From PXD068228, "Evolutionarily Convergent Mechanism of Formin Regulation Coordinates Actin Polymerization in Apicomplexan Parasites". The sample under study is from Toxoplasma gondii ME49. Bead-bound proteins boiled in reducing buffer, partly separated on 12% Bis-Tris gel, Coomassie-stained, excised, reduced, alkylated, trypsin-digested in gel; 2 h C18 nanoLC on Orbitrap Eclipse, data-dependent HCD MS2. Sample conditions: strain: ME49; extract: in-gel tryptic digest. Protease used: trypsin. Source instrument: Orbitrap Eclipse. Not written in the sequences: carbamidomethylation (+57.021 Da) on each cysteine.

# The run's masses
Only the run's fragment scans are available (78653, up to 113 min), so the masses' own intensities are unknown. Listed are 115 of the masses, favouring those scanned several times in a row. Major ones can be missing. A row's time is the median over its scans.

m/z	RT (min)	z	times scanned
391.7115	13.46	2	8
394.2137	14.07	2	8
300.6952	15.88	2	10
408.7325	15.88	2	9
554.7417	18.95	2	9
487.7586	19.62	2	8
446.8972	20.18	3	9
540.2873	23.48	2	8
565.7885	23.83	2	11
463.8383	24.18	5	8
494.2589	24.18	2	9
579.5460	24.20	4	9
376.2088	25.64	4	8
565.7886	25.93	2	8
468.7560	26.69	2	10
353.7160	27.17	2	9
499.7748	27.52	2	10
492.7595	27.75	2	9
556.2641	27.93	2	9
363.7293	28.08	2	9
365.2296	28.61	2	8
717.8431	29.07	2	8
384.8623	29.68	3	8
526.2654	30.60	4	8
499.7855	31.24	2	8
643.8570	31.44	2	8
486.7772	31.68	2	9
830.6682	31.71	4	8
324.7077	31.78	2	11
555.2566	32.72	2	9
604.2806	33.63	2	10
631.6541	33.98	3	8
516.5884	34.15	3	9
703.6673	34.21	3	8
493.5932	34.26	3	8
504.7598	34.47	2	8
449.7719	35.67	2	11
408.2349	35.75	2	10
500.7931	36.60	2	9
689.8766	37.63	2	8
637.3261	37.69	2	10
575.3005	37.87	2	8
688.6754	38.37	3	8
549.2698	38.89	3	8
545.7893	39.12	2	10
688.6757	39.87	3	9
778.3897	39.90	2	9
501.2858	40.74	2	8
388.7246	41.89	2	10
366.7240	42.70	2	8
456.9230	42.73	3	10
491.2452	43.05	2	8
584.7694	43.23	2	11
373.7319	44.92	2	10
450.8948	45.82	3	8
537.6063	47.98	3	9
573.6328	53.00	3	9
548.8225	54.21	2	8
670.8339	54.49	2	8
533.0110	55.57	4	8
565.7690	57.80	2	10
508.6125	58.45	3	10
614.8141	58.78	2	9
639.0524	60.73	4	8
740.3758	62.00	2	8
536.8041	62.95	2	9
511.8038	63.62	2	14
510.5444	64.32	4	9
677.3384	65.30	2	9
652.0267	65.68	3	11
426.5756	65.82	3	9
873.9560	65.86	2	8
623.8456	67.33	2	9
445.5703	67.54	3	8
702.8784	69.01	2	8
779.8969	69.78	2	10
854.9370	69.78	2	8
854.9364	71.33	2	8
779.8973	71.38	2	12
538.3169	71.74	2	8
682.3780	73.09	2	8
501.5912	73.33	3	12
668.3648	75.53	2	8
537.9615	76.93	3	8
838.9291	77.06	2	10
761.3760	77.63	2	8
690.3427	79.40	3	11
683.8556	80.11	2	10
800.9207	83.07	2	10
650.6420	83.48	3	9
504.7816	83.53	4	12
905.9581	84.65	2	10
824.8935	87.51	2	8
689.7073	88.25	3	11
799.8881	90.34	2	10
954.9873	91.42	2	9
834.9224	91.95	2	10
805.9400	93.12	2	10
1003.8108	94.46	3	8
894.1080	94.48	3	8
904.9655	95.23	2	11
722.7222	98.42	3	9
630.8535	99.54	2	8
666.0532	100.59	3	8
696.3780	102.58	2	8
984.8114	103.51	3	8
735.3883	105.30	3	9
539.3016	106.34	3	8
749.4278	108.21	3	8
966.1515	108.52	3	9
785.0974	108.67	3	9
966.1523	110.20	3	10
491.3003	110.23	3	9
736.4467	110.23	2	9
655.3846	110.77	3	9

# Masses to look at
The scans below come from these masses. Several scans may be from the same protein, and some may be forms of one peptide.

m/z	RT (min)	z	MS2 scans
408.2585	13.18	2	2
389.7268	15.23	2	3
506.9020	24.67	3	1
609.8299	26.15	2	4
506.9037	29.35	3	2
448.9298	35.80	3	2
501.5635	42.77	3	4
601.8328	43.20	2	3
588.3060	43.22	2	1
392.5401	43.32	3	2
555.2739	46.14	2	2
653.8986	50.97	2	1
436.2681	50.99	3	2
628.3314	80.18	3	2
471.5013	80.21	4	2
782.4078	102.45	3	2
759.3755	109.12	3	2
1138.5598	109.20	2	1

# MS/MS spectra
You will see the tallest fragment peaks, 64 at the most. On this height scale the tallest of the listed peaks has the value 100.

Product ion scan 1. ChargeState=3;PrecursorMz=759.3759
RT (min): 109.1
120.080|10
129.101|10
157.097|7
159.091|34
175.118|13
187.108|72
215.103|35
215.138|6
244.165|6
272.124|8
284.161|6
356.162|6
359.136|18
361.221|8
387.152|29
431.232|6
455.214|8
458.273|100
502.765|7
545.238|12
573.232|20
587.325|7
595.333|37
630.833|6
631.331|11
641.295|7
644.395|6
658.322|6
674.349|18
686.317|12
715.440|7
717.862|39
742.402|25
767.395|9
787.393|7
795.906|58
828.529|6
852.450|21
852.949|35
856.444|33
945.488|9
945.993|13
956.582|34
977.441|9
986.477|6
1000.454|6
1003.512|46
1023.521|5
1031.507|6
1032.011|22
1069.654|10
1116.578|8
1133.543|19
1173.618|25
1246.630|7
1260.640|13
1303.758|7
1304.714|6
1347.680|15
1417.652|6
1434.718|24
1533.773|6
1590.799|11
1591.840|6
Potential peptides: {"DVGDWLGVSSSGLFNFHPSVR": "almost certain"}
Protein: Activating signal cointegrator 1 complex subunit 3 family 1 ASCC3L1, putative (TGME49_223390, S8G5E6)
What each peak is: immonium F (120.080); int VG-CO (129.101); int VG (157.097); immonium W (159.091); y1+ (175.118); a2+ (187.108); b2+ (215.103); b3+ (272.124); int PSV (284.161); int GDW (359.136); y3+ (361.221); b4+ (387.152); y4+ (458.273); a5+ (545.238); b5+ (573.232); y5+ (595.333); y11++ (630.833); a6+ (658.322); y12++ (674.349); b6+ (686.317); y13++ (717.862); y6+ (742.402); y14++ (767.395); y15-NH3++ (787.393); y15++ (795.906); y16++ (852.450); y16++ isotope (852.949); y7+ (856.444); y17++ (945.488); y17++ isotope (945.993); y8-NH3+ (986.477); y8+ (1003.512); y19++ (1031.507); y10+ (1173.618); y11+ (1260.640); y12+ (1347.680); y13+ (1434.718); y14+ (1533.773); y15+ (1590.799)

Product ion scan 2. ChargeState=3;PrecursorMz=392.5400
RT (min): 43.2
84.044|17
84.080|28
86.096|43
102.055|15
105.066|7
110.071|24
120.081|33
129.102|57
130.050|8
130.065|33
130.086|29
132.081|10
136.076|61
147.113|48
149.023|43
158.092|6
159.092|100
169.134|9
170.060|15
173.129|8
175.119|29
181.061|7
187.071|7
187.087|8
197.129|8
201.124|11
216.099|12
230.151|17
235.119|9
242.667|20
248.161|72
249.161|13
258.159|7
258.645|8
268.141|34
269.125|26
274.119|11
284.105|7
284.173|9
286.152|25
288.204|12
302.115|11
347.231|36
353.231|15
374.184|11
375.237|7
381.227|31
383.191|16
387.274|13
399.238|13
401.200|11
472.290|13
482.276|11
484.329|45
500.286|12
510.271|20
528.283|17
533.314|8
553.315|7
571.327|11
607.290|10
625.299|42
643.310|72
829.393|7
Potential peptides: {"ERLEDWVTK": "almost certain"}
Protein: Activating signal cointegrator 1 complex subunit 3 family 1 ASCC3L1, putative (TGME49_223390, S8G5E6)
What each peak is: immonium E-H2O (84.044); immonium K-NH3 (84.080); immonium L/I (86.096); a1+ (102.055); y1-H2O+ (129.102); y1-NH3+ (130.086); y1+ (147.113); immonium W (159.092); int VT-CO (173.129); int VT (201.124); y2-H2O+ (230.151); y2+ (248.161); a2+ (258.159); y4-NH3++ (258.645); b2-H2O+ (268.141); b2-NH3+ (269.125); int DW-CO (274.119); b2+ (286.152); int DW (302.115); y3+ (347.231); b3-H2O+ (381.227); b3+ (399.238); a4+ (500.286); b4-H2O+ (510.271); b4+ (528.283); y4+ (533.314); b5-H2O+ (625.299); b5+ (643.310); b6+ (829.393)

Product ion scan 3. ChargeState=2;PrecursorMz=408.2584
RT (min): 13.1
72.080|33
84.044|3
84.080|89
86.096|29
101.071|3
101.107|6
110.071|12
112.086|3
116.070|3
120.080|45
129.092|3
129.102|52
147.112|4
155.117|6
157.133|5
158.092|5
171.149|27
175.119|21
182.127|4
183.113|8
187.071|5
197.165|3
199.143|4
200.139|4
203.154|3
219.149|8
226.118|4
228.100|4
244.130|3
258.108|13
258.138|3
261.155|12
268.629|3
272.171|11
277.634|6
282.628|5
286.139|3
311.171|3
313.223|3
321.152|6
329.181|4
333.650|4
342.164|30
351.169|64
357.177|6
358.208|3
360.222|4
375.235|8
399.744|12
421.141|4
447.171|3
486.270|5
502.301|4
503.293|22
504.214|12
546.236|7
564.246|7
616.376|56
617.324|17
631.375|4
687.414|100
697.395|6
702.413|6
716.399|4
Potential peptides: {"KALQSIR": "almost certain"}
Protein: Activating signal cointegrator 1 complex subunit 3 family 1 ASCC3L1, putative (TGME49_223390, S8G5E6)
What each peak is: immonium Q-NH3 (84.044); immonium K-NH3 (84.080); immonium L/I (86.096); immonium Q (101.071); a1+ (101.107); immonium R-NH3 (112.086); y1-NH3+ (158.092); y1+ (175.119); b2-H2O+ (182.127); b2-NH3+ (183.113); b2+ (200.139); int LQS-H2O (311.171); b3+ (313.223); int LQS (329.181); y3-NH3+ (358.208); y3+ (375.235); prec-NH3++ (399.744); y4-NH3+ (486.270); y4+ (503.293); y5+ (616.376); y6+ (687.414)

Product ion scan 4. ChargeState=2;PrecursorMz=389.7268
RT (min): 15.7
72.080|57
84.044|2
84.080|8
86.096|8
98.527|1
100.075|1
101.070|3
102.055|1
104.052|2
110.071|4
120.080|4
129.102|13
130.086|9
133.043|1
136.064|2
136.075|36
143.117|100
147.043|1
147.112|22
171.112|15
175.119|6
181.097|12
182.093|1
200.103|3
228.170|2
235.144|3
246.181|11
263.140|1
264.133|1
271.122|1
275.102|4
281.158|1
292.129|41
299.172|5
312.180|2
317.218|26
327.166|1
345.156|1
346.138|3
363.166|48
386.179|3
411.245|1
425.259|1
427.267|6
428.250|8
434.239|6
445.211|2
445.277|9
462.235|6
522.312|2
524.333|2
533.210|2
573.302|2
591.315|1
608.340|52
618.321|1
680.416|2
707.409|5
Potential peptides: {"AVYQAVK": "almost certain"}
Protein: Activating signal cointegrator 1 complex subunit 3 family 1 ASCC3L1, putative (TGME49_223390, S8G5E6)
What each peak is: immonium V (72.080); immonium Q-NH3 (84.044); immonium K-NH3 (84.080); immonium Q (101.070); y1-H2O+ (129.102); y1-NH3+ (130.086); immonium Y (136.075); a2+ (143.117); y1+ (147.112); b2+ (171.112); int QA (200.103); y2-H2O+ (228.170); int VY-CO (235.144); y2+ (246.181); int VY (263.140); int YQ-CO (264.133); int YQ (292.129); int QAV (299.172); y3+ (317.218); int YQA (363.166); y4-H2O+ (427.267); y4-NH3+ (428.250); a4+ (434.239); b4-NH3+ (445.211); y4+ (445.277); b4+ (462.235); y5-NH3+ (591.315); y5+ (608.340); y6+ (707.409)
Apparently also in the isolation window: NRDM(ox)LPLHR (3+), giving y1+ (175.119); y2+ (312.180); b3+ (386.179); y3+ (425.259); y4+ (522.312); b4+ (533.210)

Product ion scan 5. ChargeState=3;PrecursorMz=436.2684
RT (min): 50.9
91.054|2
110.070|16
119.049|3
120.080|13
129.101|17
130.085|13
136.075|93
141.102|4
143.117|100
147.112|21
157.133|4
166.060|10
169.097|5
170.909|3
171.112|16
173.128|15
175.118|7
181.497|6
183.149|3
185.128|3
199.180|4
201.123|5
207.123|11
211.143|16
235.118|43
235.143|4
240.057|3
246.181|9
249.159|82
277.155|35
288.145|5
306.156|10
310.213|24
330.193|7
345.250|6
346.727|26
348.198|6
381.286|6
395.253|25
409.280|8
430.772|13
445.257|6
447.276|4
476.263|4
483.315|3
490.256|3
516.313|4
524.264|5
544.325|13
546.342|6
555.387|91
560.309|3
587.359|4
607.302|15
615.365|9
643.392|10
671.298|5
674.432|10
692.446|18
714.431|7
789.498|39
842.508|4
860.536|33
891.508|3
Potential peptides: {"AVYIAPHPLVVK": "almost certain"}
Protein: Activating signal cointegrator 1 complex subunit 3 family 1 ASCC3L1, putative (TGME49_223390, S8G5E6)
What each peak is: immonium H (110.070); y1-H2O+ (129.101); y1-NH3+ (130.085); immonium Y (136.075); int AP-CO (141.102); a2+ (143.117); y1+ (147.112); int IA-CO (157.133); int AP (169.097); b2+ (171.112); y3++ (173.128); int PL-CO (183.149); int IA (185.128); int PH-CO (207.123); int PL (211.143); int PH (235.118); y2+ (246.181); int YI-CO (249.159); int YI (277.155); int APH (306.156); int PLV (310.213); y3+ (345.250); y6++ (346.727); y7++ (395.253); int PLVV (409.280); y8++ (430.772); int PHPL (445.257); int PHPLV (544.325); y5+ (555.387); int PHPLVV (643.392); y6+ (692.446); y7+ (789.498); y8+ (860.536)

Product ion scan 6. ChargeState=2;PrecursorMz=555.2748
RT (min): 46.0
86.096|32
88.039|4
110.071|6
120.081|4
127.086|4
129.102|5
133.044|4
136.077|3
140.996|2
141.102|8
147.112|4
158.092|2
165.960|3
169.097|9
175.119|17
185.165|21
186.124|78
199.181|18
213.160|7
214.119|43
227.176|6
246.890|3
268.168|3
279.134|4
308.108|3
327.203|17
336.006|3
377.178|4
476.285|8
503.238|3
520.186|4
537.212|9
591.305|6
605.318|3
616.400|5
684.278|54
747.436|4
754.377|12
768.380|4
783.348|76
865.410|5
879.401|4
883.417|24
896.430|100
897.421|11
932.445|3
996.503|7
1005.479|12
Potential peptides: {"NVIVFCSDR": "almost certain"}
Protein: Activating signal cointegrator 1 complex subunit 3 family 1 ASCC3L1, putative (TGME49_223390, S8G5E6)
What each peak is: immonium L/I (86.096); immonium D (88.039); immonium F (120.081); immonium C(cam) (133.044); y1-NH3+ (158.092); y1+ (175.119); int VI-CO (185.165); a2+ (186.124); int VI (213.160); b2+ (214.119); int FC (308.108); b3+ (327.203); y3+ (377.178); y4-NH3+ (520.186); y4+ (537.212); y5+ (684.278); y6+ (783.348); y7-NH3+ (879.401); y7+ (896.430)

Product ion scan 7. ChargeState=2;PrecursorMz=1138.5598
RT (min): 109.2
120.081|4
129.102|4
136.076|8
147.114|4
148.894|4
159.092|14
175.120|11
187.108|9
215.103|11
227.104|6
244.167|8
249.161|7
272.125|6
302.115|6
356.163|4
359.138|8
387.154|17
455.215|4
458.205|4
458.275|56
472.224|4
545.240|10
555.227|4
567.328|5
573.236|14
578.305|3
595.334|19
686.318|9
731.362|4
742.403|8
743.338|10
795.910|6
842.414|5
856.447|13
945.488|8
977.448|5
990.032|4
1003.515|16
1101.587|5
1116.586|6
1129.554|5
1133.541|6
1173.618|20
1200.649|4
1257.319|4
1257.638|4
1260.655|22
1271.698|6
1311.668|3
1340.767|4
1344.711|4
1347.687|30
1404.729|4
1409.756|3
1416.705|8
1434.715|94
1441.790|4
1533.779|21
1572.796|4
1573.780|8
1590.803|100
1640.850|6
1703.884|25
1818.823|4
The same neutral mass as scan 1, at another charge and at about the same time. Shared peaks include that scan's y10+, y11+, y12+, y13+, y14+, y15+, y15++ and y17++.
Potential peptides: {"DVGDWLGVSSSGLFNFHPSVR": "almost certain"}
Protein: Activating signal cointegrator 1 complex subunit 3 family 1 ASCC3L1, putative (TGME49_223390, S8G5E6)
What each peak is: immonium F (120.081); immonium W (159.092); y1+ (175.120); a2+ (187.108); b2+ (215.103); b3+ (272.125); int DW (302.115); int GDW (359.138); b4+ (387.154); int VGDW (458.205); y4+ (458.275); int GDWL (472.224); a5+ (545.240); b5-H2O+ (555.227); b5+ (573.236); y5-NH3+ (578.305); y5+ (595.334); b6+ (686.318); y6+ (742.403); b7+ (743.338); y15++ (795.910); b8+ (842.414); y7+ (856.447); y17++ (945.488); y8+ (1003.515); y9+ (1116.586); prec-H2O++ (1129.554); y10+ (1173.618); y11+ (1260.655); y12+ (1347.687); y13-H2O+ (1416.705); y13+ (1434.715); y14+ (1533.779); y15-H2O+ (1572.796); y15-NH3+ (1573.780); y15+ (1590.803); y16+ (1703.884)

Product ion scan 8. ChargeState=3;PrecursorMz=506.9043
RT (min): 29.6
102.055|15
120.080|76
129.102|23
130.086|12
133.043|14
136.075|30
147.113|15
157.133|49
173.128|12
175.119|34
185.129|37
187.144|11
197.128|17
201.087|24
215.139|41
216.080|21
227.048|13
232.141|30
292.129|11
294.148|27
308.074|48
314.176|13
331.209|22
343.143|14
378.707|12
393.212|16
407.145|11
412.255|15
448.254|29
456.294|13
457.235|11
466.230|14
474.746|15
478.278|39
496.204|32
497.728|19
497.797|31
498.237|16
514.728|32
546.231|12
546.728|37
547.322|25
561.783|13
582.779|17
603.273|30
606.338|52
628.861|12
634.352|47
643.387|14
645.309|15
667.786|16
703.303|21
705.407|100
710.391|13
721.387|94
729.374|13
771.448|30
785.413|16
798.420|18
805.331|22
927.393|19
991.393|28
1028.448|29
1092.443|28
Potential peptides: {"LAELTGEMQHDM(ox)K": "almost certain"}
Protein: Activating signal cointegrator 1 complex subunit 3 family 1 ASCC3L1, putative (TGME49_223390, S8G5E6)
What each peak is: immonium E (102.055); y1-H2O+ (129.102); y1-NH3+ (130.086); y1+ (147.113); a2+ (157.133); b2+ (185.129); y2+ (294.148); b3+ (314.176); y8++ (496.204); y9-CH4SO++ (514.728); y4+ (546.231); y9++ (546.728); y10++ (603.273); y11++ (667.786); y12++ (703.303); y6+ (805.331); y8-CH4SO+ (927.393); y8+ (991.393); y9-CH4SO+ (1028.448); y9+ (1092.443)

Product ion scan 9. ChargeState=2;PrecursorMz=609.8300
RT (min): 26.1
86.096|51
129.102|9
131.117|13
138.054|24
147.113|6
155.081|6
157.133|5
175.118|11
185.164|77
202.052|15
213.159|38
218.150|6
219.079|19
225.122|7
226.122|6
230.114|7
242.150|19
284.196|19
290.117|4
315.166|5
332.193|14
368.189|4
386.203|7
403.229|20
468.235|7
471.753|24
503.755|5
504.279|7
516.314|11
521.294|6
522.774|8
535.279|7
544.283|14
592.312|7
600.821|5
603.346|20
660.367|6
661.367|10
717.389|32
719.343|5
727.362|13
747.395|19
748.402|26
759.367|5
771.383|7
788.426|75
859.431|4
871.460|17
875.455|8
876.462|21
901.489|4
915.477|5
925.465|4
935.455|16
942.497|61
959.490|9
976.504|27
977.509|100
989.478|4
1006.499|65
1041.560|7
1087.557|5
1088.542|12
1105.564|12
Potential peptides: {"IVAM(ox)ANSLANAK": "almost certain"}
Protein: Activating signal cointegrator 1 complex subunit 3 family 1 ASCC3L1, putative (TGME49_223390, S8G5E6)
What each peak is: immonium L/I (86.096); y1-H2O+ (129.102); y1+ (147.113); a2+ (185.164); b2+ (213.159); y2+ (218.150); int AM(ox) (219.079); b3+ (284.196); int AM(ox)A (290.117); y3-NH3+ (315.166); y3+ (332.193); y4-NH3+ (386.203); y4+ (403.229); y9++ (468.235); y10-CH4SO++ (471.753); y10++ (503.755); y5+ (516.314); y11-H2O++ (544.283); prec-H2O++ (600.821); y6+ (603.346); y7+ (717.389); y8+ (788.426); y9-CH4SO+ (871.460); y9+ (935.455); y10-CH4SO+ (942.497); y10-NH3+ (989.478); y10+ (1006.499); y11-H2O+ (1087.557); y11-NH3+ (1088.542); y11+ (1105.564)

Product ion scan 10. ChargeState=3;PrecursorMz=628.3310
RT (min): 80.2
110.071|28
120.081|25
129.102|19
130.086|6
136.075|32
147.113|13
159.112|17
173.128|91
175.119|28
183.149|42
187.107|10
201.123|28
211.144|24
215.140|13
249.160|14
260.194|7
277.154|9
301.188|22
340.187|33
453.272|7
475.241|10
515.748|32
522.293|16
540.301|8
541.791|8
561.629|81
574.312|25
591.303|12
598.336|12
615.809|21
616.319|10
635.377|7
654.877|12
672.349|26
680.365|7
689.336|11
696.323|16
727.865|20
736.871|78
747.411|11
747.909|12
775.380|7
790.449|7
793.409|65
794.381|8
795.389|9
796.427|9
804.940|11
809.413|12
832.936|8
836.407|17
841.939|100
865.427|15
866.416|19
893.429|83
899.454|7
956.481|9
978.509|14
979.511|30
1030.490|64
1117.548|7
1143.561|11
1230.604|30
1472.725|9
Potential peptides: {"TVPLEISLHGFDVYHR": "almost certain"}
Protein: Activating signal cointegrator 1 complex subunit 3 family 1 ASCC3L1, putative (TGME49_223390, S8G5E6)
What each peak is: immonium H (110.071); immonium F (120.081); immonium Y (136.075); a2+ (173.128); y1+ (175.119); int PL-CO (183.149); b2+ (201.123); int PL (211.144); int PLE (340.187); int PLEI (453.272); y3+ (475.241); y8++ (515.748); b5-H2O+ (522.293); b5+ (540.301); y14+++ (561.629); y4+ (574.312); y10++ (615.809); b6-H2O+ (635.377); y11++ (672.349); y5+ (689.336); y12-H2O++ (727.865); y12++ (736.871); y13++ (793.409); y14-H2O++ (832.936); y6+ (836.407); y14++ (841.939); y7+ (893.429); y8+ (1030.490); y9+ (1143.561); y10+ (1230.604); y12+ (1472.725)

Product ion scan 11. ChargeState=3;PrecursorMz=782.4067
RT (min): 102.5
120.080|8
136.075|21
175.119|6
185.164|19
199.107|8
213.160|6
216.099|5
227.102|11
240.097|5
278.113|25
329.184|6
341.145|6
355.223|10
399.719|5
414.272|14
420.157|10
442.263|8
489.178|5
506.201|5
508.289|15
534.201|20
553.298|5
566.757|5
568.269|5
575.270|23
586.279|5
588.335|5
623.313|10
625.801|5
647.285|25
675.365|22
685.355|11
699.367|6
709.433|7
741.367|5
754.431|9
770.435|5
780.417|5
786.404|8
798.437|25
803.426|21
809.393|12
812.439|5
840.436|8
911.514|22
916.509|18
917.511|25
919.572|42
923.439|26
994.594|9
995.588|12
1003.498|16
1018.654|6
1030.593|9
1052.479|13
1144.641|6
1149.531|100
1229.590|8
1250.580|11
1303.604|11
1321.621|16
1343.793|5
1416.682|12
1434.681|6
Potential peptides: {"LVEQSQLILATPENWDFVSR": "almost certain"}
Protein: Activating signal cointegrator 1 complex subunit 3 family 1 ASCC3L1, putative (TGME49_223390, S8G5E6)
What each peak is: immonium F (120.080); y1+ (175.119); a2+ (185.164); int TP (199.107); b2+ (213.160); int QS (216.099); int PE (227.102); int SQL (329.184); int PEN (341.145); int SQLI (442.263); y4+ (508.289); y9-NH3++ (566.757); y9++ (575.270); y5+ (623.313); y10++ (625.801); b6+ (685.355); b7-H2O+ (780.417); b7+ (798.437); y6+ (809.393); b8+ (911.514); y7+ (923.439); y8+ (1052.479); y9+ (1149.531); y10+ (1250.580); y11-H2O+ (1303.604); y11+ (1321.621); y12-H2O+ (1416.682)

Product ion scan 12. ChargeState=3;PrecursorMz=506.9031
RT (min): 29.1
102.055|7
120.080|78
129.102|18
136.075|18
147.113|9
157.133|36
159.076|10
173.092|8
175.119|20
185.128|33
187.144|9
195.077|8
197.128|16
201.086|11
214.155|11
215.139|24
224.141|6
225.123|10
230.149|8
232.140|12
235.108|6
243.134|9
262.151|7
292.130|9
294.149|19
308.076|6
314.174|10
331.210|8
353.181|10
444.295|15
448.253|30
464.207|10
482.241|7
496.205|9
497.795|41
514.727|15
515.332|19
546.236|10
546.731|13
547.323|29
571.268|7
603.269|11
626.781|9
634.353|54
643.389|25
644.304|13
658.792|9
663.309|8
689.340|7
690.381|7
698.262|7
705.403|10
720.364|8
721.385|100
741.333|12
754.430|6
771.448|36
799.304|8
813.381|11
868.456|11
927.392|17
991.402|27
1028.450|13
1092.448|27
Same precursor as scan 8 and at about the same time. The peaks in common include that scan's y1+, y2+, y4+, y8+, y8++, y9+, y9++ and y10++.
Potential peptides: {"LAELTGEMQHDM(ox)K": "almost certain"}
Protein: Activating signal cointegrator 1 complex subunit 3 family 1 ASCC3L1, putative (TGME49_223390, S8G5E6)
What each peak is: immonium E (102.055); y1-H2O+ (129.102); y1+ (147.113); a2+ (157.133); b2+ (185.128); y2-CH4SO+ (230.149); y2+ (294.149); b3+ (314.174); y8-CH4SO++ (464.207); y4-CH4SO+ (482.241); y8++ (496.205); y9-CH4SO++ (514.727); y4+ (546.236); y9++ (546.731); y10-CH4SO++ (571.268); y10++ (603.269); y11-H2O++ (658.792); y6-CH4SO+ (741.333); y8+ (991.402); y9-CH4SO+ (1028.450); y9+ (1092.448)

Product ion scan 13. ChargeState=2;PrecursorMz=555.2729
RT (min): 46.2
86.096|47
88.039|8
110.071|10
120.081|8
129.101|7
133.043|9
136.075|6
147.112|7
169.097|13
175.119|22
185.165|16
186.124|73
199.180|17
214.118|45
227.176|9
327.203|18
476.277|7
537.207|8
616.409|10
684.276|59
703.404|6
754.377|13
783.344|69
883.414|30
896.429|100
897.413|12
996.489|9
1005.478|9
The same precursor as scan 6 and at about the same time. Recurring here: that scan's b2+, b3+, y1+, y4+, y5+, y6+ and y7+.
Potential peptides: {"NVIVFCSDR": "almost certain"}
Protein: Activating signal cointegrator 1 complex subunit 3 family 1 ASCC3L1, putative (TGME49_223390, S8G5E6)
What each peak is: immonium L/I (86.096); immonium D (88.039); immonium F (120.081); immonium C(cam) (133.043); y1+ (175.119); a2+ (186.124); b2+ (214.118); b3+ (327.203); y4+ (537.207); y5+ (684.276); y6+ (783.344); y7+ (896.429)

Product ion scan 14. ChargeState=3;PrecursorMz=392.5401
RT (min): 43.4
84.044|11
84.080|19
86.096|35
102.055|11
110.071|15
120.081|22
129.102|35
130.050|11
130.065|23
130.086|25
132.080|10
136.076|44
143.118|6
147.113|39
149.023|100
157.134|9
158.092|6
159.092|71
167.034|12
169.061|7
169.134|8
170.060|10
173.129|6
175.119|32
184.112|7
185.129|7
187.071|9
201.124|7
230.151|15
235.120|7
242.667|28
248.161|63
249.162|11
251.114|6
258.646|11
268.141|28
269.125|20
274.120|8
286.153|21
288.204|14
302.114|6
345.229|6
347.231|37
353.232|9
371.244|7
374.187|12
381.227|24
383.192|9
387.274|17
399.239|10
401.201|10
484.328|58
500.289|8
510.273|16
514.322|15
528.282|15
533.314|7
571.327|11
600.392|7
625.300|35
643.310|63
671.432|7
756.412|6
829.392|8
The same precursor as scan 2 and at about the same time. Recurring here: scan 2's b3+, b4+, b5+, b6+, y1+, y2+, y3+ and y4+.
Potential peptides: {"ERLEDWVTK": "almost certain"}
Protein: Activating signal cointegrator 1 complex subunit 3 family 1 ASCC3L1, putative (TGME49_223390, S8G5E6)
What each peak is: immonium E-H2O (84.044); immonium K-NH3 (84.080); immonium L/I (86.096); a1+ (102.055); y1-H2O+ (129.102); y1-NH3+ (130.086); y1+ (147.113); immonium W (159.092); int VT-CO (173.129); int VT (201.124); y2-H2O+ (230.151); y2+ (248.161); y4-NH3++ (258.646); b2-H2O+ (268.141); b2-NH3+ (269.125); int DW-CO (274.120); b2+ (286.153); int DW (302.114); y3+ (347.231); a3+ (371.244); b3-H2O+ (381.227); b3+ (399.239); a4+ (500.289); b4-H2O+ (510.273); b4+ (528.282); y4+ (533.314); b5-H2O+ (625.300); b5+ (643.310); b6+ (829.392)

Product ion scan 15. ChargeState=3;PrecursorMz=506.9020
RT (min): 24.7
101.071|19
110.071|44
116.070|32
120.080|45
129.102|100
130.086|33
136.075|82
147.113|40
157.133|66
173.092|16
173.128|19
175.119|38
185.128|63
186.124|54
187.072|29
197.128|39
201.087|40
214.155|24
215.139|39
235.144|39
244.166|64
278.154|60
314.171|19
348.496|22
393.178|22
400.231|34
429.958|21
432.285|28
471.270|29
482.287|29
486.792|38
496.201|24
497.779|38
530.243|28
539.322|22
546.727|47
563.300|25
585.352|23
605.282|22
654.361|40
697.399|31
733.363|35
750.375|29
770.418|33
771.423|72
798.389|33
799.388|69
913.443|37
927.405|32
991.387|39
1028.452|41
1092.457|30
The same precursor as scan 12, but 4 min earlier. A modification may sit on another residue here, which would move the fragments between the two sites. Shared peaks include that scan's b2+, b3+, y1+, y8+, y8++, y9+ and y9++.
Potential peptides: {"LAELTGEM(ox)QHDMK": "almost certain"}
Protein: Activating signal cointegrator 1 complex subunit 3 family 1 ASCC3L1, putative (TGME49_223390, S8G5E6)
What each peak is: immonium Q (101.071); immonium H (110.071); y1-H2O+ (129.102); y1-NH3+ (130.086); y1+ (147.113); a2+ (157.133); b2+ (185.128); y2+ (278.154); b3+ (314.171); y3+ (393.178); y8++ (496.201); y4+ (530.243); y9++ (546.727); y8-CH4SO+ (927.405); y8+ (991.387); y9-CH4SO+ (1028.452); y9+ (1092.457)

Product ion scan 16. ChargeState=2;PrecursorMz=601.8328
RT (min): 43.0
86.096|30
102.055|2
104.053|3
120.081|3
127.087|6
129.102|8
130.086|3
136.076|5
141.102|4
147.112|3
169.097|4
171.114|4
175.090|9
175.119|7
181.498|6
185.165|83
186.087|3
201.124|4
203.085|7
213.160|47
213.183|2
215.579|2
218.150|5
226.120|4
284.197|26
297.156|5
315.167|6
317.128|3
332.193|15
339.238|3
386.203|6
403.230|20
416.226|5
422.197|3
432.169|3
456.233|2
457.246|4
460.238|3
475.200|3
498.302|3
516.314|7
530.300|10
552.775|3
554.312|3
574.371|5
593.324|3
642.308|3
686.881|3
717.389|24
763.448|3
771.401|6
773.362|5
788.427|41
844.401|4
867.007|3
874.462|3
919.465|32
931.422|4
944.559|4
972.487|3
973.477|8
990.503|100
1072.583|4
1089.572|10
Compared with scan 9, the neutral mass is about 15.99 Da lighter. Shared peaks include scan 9's b3+, y1+, y2+, y3+, y4+, y5+, y7+ and y8+. Moved by the same mass, divided by the ion's charge: scan 9's y9+ to 919.465, y9++ to 460.238, y10+ to 990.503, y11+ to 1089.572.
Potential peptides: {"IVAMANSLANAK": "almost certain"}
Protein: Activating signal cointegrator 1 complex subunit 3 family 1 ASCC3L1, putative (TGME49_223390, S8G5E6)
What each peak is: immonium L/I (86.096); immonium M (104.053); y1-H2O+ (129.102); y1-NH3+ (130.086); y1+ (147.112); int VA (171.114); int AM-CO (175.090); a2+ (185.165); int AN (186.087); y2-NH3+ (201.124); int AM (203.085); b2+ (213.160); y2+ (218.150); b3+ (284.197); y3-NH3+ (315.167); int MAN (317.128); y3+ (332.193); y4-NH3+ (386.203); y4+ (403.230); y9++ (460.238); y5+ (516.314); prec-NH3++ (593.324); y7+ (717.389); y8-NH3+ (771.401); y8+ (788.427); y9+ (919.465); y10-H2O+ (972.487); y10-NH3+ (973.477); y10+ (990.503); y11+ (1089.572)

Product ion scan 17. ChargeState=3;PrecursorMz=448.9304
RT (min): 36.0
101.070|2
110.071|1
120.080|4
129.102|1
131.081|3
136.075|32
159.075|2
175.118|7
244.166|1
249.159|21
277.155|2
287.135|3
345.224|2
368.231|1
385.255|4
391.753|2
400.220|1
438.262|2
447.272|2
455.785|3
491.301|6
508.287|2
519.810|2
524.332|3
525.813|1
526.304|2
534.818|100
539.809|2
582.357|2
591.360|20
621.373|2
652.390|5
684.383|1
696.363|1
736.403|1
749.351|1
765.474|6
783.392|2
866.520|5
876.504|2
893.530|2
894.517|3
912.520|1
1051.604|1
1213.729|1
Potential peptides: {"YISAQLQRPIR": "almost certain"}
Protein: Activating signal cointegrator 1 complex subunit 3 family 1 ASCC3L1, putative (TGME49_223390, S8G5E6)
What each peak is: immonium Q (101.070); int SA-CO (131.081); immonium Y (136.075); int SA (159.075); y1+ (175.118); a2+ (249.159); b2+ (277.155); int SAQ (287.135); y3-NH3+ (368.231); y3+ (385.255); y6++ (391.753); int ISAQ (400.220); y7-NH3++ (447.272); y7++ (455.785); y8++ (491.301); y4-NH3+ (524.332); y9-H2O++ (525.813); y9-NH3++ (526.304); y9++ (534.818); y10-H2O++ (582.357); y10++ (591.360); y5-NH3+ (652.390); y6-NH3+ (765.474); y7-NH3+ (893.530); y9-NH3+ (1051.604)

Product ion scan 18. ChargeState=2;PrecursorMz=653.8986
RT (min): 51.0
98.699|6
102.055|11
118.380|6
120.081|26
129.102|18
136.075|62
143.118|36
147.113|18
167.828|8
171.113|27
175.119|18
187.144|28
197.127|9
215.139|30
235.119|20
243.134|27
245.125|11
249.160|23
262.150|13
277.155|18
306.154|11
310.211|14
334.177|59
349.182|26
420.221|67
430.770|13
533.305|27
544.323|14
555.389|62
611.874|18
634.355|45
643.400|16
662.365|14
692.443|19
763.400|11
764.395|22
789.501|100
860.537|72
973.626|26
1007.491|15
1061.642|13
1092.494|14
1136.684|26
Same neutral mass as scan 5, at another charge and at about the same time. The peaks in common include scan 5's b2+, y1+, y5+, y6+, y7+, y8+ and y8++.
Potential peptides: {"AVYIAPHPLVVK": "almost certain"}
Protein: Activating signal cointegrator 1 complex subunit 3 family 1 ASCC3L1, putative (TGME49_223390, S8G5E6)
What each peak is: y1-H2O+ (129.102); immonium Y (136.075); a2+ (143.118); y1+ (147.113); b2+ (171.113); int PH (235.119); int YI-CO (249.160); int YI (277.155); int APH (306.154); int PLV (310.211); b3+ (334.177); y8++ (430.770); int PHPLV (544.323); y5+ (555.389); y6+ (692.443); y7+ (789.501); y8+ (860.537); y9+ (973.626); y10+ (1136.684)

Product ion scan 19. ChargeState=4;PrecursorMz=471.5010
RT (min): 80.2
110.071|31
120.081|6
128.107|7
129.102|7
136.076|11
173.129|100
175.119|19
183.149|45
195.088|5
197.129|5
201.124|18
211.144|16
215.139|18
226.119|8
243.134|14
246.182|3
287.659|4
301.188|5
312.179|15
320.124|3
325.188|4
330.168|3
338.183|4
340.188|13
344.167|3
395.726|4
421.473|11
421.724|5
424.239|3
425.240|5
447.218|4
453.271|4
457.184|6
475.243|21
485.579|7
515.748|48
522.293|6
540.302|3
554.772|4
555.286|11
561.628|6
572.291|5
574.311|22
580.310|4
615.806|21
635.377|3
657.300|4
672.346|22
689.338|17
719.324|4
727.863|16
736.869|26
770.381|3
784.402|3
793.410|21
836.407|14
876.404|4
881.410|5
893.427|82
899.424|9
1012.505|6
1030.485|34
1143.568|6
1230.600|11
Same neutral mass as scan 10, in a different charge state and at about the same time. Recurring here: scan 10's y8++, y9+, y10+, y10++, y11++, y12++, y13++ and y14+++.
Potential peptides: {"TVPLEISLHGFDVYHR": "almost certain"}
Protein: Activating signal cointegrator 1 complex subunit 3 family 1 ASCC3L1, putative (TGME49_223390, S8G5E6)
What each peak is: immonium H (110.071); immonium F (120.081); immonium Y (136.076); a2+ (173.129); y1+ (175.119); int PL-CO (183.149); int HG (195.088); int VP (197.129); b2+ (201.124); int PL (211.144); int LE-CO (215.139); int LE (243.134); y4++ (287.659); y2+ (312.179); int GFD (320.124); int EIS (330.168); int SLH (338.183); int PLE (340.188); y8+++ (344.167); y14++++ (421.473); y14++++ isotope (421.724); y7++ (447.218); int PLEI (453.271); int HGFD (457.184); y3+ (475.243); y8++ (515.748); b5-H2O+ (522.293); b5+ (540.302); y14+++ (561.628); y9++ (572.291); y4+ (574.311); y10++ (615.806); b6-H2O+ (635.377); y11++ (672.346); y5+ (689.338); y12-H2O++ (727.863); y12++ (736.869); y13-H2O++ (784.402); y13++ (793.410); y6+ (836.407); y7-NH3+ (876.404); y7+ (893.427); y8+ (1030.485); y9+ (1143.568); y10+ (1230.600)

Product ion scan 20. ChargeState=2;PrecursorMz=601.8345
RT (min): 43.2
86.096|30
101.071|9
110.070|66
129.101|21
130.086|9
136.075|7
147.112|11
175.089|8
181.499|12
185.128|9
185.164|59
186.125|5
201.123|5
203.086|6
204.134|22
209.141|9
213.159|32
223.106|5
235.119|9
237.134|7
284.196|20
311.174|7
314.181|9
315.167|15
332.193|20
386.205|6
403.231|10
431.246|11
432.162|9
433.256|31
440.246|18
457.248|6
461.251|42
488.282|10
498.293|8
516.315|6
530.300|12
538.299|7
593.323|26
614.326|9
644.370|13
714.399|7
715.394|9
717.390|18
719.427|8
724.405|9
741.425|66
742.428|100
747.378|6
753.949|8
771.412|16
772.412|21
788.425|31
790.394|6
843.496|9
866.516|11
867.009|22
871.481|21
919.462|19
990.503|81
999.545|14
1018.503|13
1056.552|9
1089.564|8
The same precursor as scan 16 and at about the same time. Shared peaks include that scan's y3+, y4+, y5+, y7+, y8+, y9+, y10+ and y11+.
Potential peptides: {"IVAMANSLANAK": "almost certain"}
Protein: Activating signal cointegrator 1 complex subunit 3 family 1 ASCC3L1, putative (TGME49_223390, S8G5E6)
What each peak is: immonium L/I (86.096); y1-H2O+ (129.101); y1-NH3+ (130.086); y1+ (147.112); a2+ (185.164); y2-NH3+ (201.123); b2+ (213.159); b3+ (284.196); y3-H2O+ (314.181); y3-NH3+ (315.167); y3+ (332.193); y4-NH3+ (386.205); y4+ (403.231); y5+ (516.315); prec-NH3++ (593.323); y7+ (717.390); y8+ (788.425); b9+ (871.481); y9+ (919.462); y10+ (990.503); b11+ (1056.552); y11+ (1089.564)

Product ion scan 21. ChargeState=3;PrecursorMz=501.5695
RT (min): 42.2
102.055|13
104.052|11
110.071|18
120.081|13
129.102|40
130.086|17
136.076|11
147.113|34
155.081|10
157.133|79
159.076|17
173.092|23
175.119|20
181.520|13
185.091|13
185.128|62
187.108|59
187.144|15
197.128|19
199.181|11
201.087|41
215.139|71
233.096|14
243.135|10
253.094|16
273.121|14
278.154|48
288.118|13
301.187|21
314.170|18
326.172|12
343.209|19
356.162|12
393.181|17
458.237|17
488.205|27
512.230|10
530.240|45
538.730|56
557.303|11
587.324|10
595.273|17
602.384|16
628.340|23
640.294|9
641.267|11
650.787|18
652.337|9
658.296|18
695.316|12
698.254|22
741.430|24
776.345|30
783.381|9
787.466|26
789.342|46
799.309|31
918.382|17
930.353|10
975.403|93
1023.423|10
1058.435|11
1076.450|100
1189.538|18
Relative to scan 15, the neutral mass is about 16.00 Da lighter. The peaks in common include that scan's b2+, b3+, y1+, y2+, y3+ and y4+. Shifted by that mass, divided by the ion's charge: that scan's y8+ to 975.403, y8++ to 488.205, y9+ to 1076.450, y9++ to 538.730.
Potential peptides: {"LAELTGEMQHDMK": "almost certain"}
Protein: Activating signal cointegrator 1 complex subunit 3 family 1 ASCC3L1, putative (TGME49_223390, S8G5E6)
What each peak is: immonium E (102.055); immonium M (104.052); immonium H (110.071); y1-H2O+ (129.102); y1-NH3+ (130.086); y1+ (147.113); a2+ (157.133); int TG (159.076); int AE-CO (173.092); b2+ (185.128); int LT-CO (187.144); int LT-H2O (197.128); int AE (201.087); int LT (215.139); int EL (243.135); int HD (253.094); y2+ (278.154); int TGE (288.118); b3+ (314.170); y3+ (393.181); y8++ (488.205); y4-H2O+ (512.230); y4+ (530.240); y9++ (538.730); y10++ (595.273); y5-H2O+ (640.294); y5-NH3+ (641.267); y11-H2O++ (650.787); y5+ (658.296); y12++ (695.316); y6+ (789.342); y7+ (918.382); y8+ (975.403); y9-H2O+ (1058.435); y9+ (1076.450); y10+ (1189.538)

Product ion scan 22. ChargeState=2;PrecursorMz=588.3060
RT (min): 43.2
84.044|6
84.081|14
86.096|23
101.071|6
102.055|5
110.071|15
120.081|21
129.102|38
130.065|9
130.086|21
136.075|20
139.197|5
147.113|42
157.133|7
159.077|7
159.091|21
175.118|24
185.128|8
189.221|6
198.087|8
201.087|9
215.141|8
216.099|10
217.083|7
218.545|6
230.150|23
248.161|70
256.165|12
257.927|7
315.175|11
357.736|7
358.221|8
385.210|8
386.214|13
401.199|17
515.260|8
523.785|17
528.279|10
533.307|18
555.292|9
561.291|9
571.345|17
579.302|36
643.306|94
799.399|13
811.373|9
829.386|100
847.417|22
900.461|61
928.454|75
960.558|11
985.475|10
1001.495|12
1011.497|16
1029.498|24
Same neutral mass as scan 2, in a different charge state and at about the same time. Recurring here: scan 2's b4+, b5+, b6+, y1+, y2+ and y4+.
Potential peptides: {"ERLEDWVTK": "almost certain"}
Protein: Activating signal cointegrator 1 complex subunit 3 family 1 ASCC3L1, putative (TGME49_223390, S8G5E6)
What each peak is: immonium E-H2O (84.044); immonium K-NH3 (84.081); immonium L/I (86.096); a1+ (102.055); y1-H2O+ (129.102); y1-NH3+ (130.086); y1+ (147.113); immonium W (159.091); y2-H2O+ (230.150); y2+ (248.161); b8++ (515.260); y8++ (523.785); b4+ (528.279); y4+ (533.307); prec-H2O++ (579.302); b5+ (643.306); b6-H2O+ (811.373); b6+ (829.386); a7+ (900.461); b7+ (928.454); b8-H2O+ (1011.497); b8+ (1029.498)

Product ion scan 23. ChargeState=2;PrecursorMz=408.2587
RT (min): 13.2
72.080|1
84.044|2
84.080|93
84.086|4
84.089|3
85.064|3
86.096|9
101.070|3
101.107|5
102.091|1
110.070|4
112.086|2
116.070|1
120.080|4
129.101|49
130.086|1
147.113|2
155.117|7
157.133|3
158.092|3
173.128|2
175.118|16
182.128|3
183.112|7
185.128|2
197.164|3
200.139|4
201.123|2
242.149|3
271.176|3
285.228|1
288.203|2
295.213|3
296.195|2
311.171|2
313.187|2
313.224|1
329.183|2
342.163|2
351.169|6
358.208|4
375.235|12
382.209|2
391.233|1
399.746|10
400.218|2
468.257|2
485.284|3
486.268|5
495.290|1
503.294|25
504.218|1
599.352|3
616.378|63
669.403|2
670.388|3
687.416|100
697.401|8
Same precursor as scan 3 and at about the same time. The peaks in common include scan 3's b2+, b3+, y1+, y3+, y4+, y5+ and y6+.
Potential peptides: {"KALQSIR": "almost certain"}
Protein: Activating signal cointegrator 1 complex subunit 3 family 1 ASCC3L1, putative (TGME49_223390, S8G5E6)
What each peak is: immonium Q-NH3 (84.044); immonium K-NH3 (84.080); immonium L/I (86.096); immonium Q (101.070); a1+ (101.107); immonium R-NH3 (112.086); int AL-CO (157.133); y1-NH3+ (158.092); int SI-CO (173.128); y1+ (175.118); b2-H2O+ (182.128); b2-NH3+ (183.112); int AL (185.128); b2+ (200.139); int SI (201.123); int LQ (242.149); y2-NH3+ (271.176); a3+ (285.228); y2+ (288.203); b3-H2O+ (295.213); b3-NH3+ (296.195); int LQS-H2O (311.171); int ALQ (313.187); b3+ (313.224); int LQS (329.183); y3-NH3+ (358.208); y3+ (375.235); prec-NH3++ (399.746); int ALQS (400.218); y4-H2O+ (485.284); y4-NH3+ (486.268); y4+ (503.294); y5-NH3+ (599.352); y5+ (616.378); y6-H2O+ (669.403); y6-NH3+ (670.388); y6+ (687.416)

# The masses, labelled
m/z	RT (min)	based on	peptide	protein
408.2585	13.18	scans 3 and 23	KALQSIR	Activating signal cointegrator 1 complex subunit 3 family 1 ASCC3L1, putative (S8G5E6)
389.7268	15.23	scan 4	AVYQAVK	Activating signal cointegrator 1 complex subunit 3 family 1 ASCC3L1, putative (S8G5E6)
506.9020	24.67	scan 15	LAELTGEM(ox)QHDMK	Activating signal cointegrator 1 complex subunit 3 family 1 ASCC3L1, putative (S8G5E6)
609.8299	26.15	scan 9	IVAM(ox)ANSLANAK	Activating signal cointegrator 1 complex subunit 3 family 1 ASCC3L1, putative (S8G5E6)
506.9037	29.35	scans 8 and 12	LAELTGEMQHDM(ox)K	Activating signal cointegrator 1 complex subunit 3 family 1 ASCC3L1, putative (S8G5E6)
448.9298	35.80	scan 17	YISAQLQRPIR	Activating signal cointegrator 1 complex subunit 3 family 1 ASCC3L1, putative (S8G5E6)
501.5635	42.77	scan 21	LAELTGEMQHDMK	Activating signal cointegrator 1 complex subunit 3 family 1 ASCC3L1, putative (S8G5E6)
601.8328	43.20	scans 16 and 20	IVAMANSLANAK	Activating signal cointegrator 1 complex subunit 3 family 1 ASCC3L1, putative (S8G5E6)
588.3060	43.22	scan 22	ERLEDWVTK	Activating signal cointegrator 1 complex subunit 3 family 1 ASCC3L1, putative (S8G5E6)
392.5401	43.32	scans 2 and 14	ERLEDWVTK	Activating signal cointegrator 1 complex subunit 3 family 1 ASCC3L1, putative (S8G5E6)
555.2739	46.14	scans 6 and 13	NVIVFCSDR	Activating signal cointegrator 1 complex subunit 3 family 1 ASCC3L1, putative (S8G5E6)
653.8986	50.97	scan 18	AVYIAPHPLVVK	Activating signal cointegrator 1 complex subunit 3 family 1 ASCC3L1, putative (S8G5E6)
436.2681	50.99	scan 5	AVYIAPHPLVVK	Activating signal cointegrator 1 complex subunit 3 family 1 ASCC3L1, putative (S8G5E6)
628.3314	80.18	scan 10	TVPLEISLHGFDVYHR	Activating signal cointegrator 1 complex subunit 3 family 1 ASCC3L1, putative (S8G5E6)
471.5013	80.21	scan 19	TVPLEISLHGFDVYHR	Activating signal cointegrator 1 complex subunit 3 family 1 ASCC3L1, putative (S8G5E6)
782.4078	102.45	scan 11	LVEQSQLILATPENWDFVSR	Activating signal cointegrator 1 complex subunit 3 family 1 ASCC3L1, putative (S8G5E6)
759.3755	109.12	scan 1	DVGDWLGVSSSGLFNFHPSVR	Activating signal cointegrator 1 complex subunit 3 family 1 ASCC3L1, putative (S8G5E6)
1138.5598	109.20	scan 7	DVGDWLGVSSSGLFNFHPSVR	Activating signal cointegrator 1 complex subunit 3 family 1 ASCC3L1, putative (S8G5E6)

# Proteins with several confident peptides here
- Scans 1, 2, 3, 4, 5, 6, 7, 8, 9, 10, 11, 12, 13, 14, 15, 16, 17, 18, 19, 20, 21, 22 and 23: 11 peptides of Activating signal cointegrator 1 complex subunit 3 family 1 ASCC3L1, putative (TGME49_223390, S8G5E6). These scans cover residues 1432-1452, 1461-1493, 1499-1505, 1532-1591, 1601-1607 and 1623-1631 of its 2207 residues.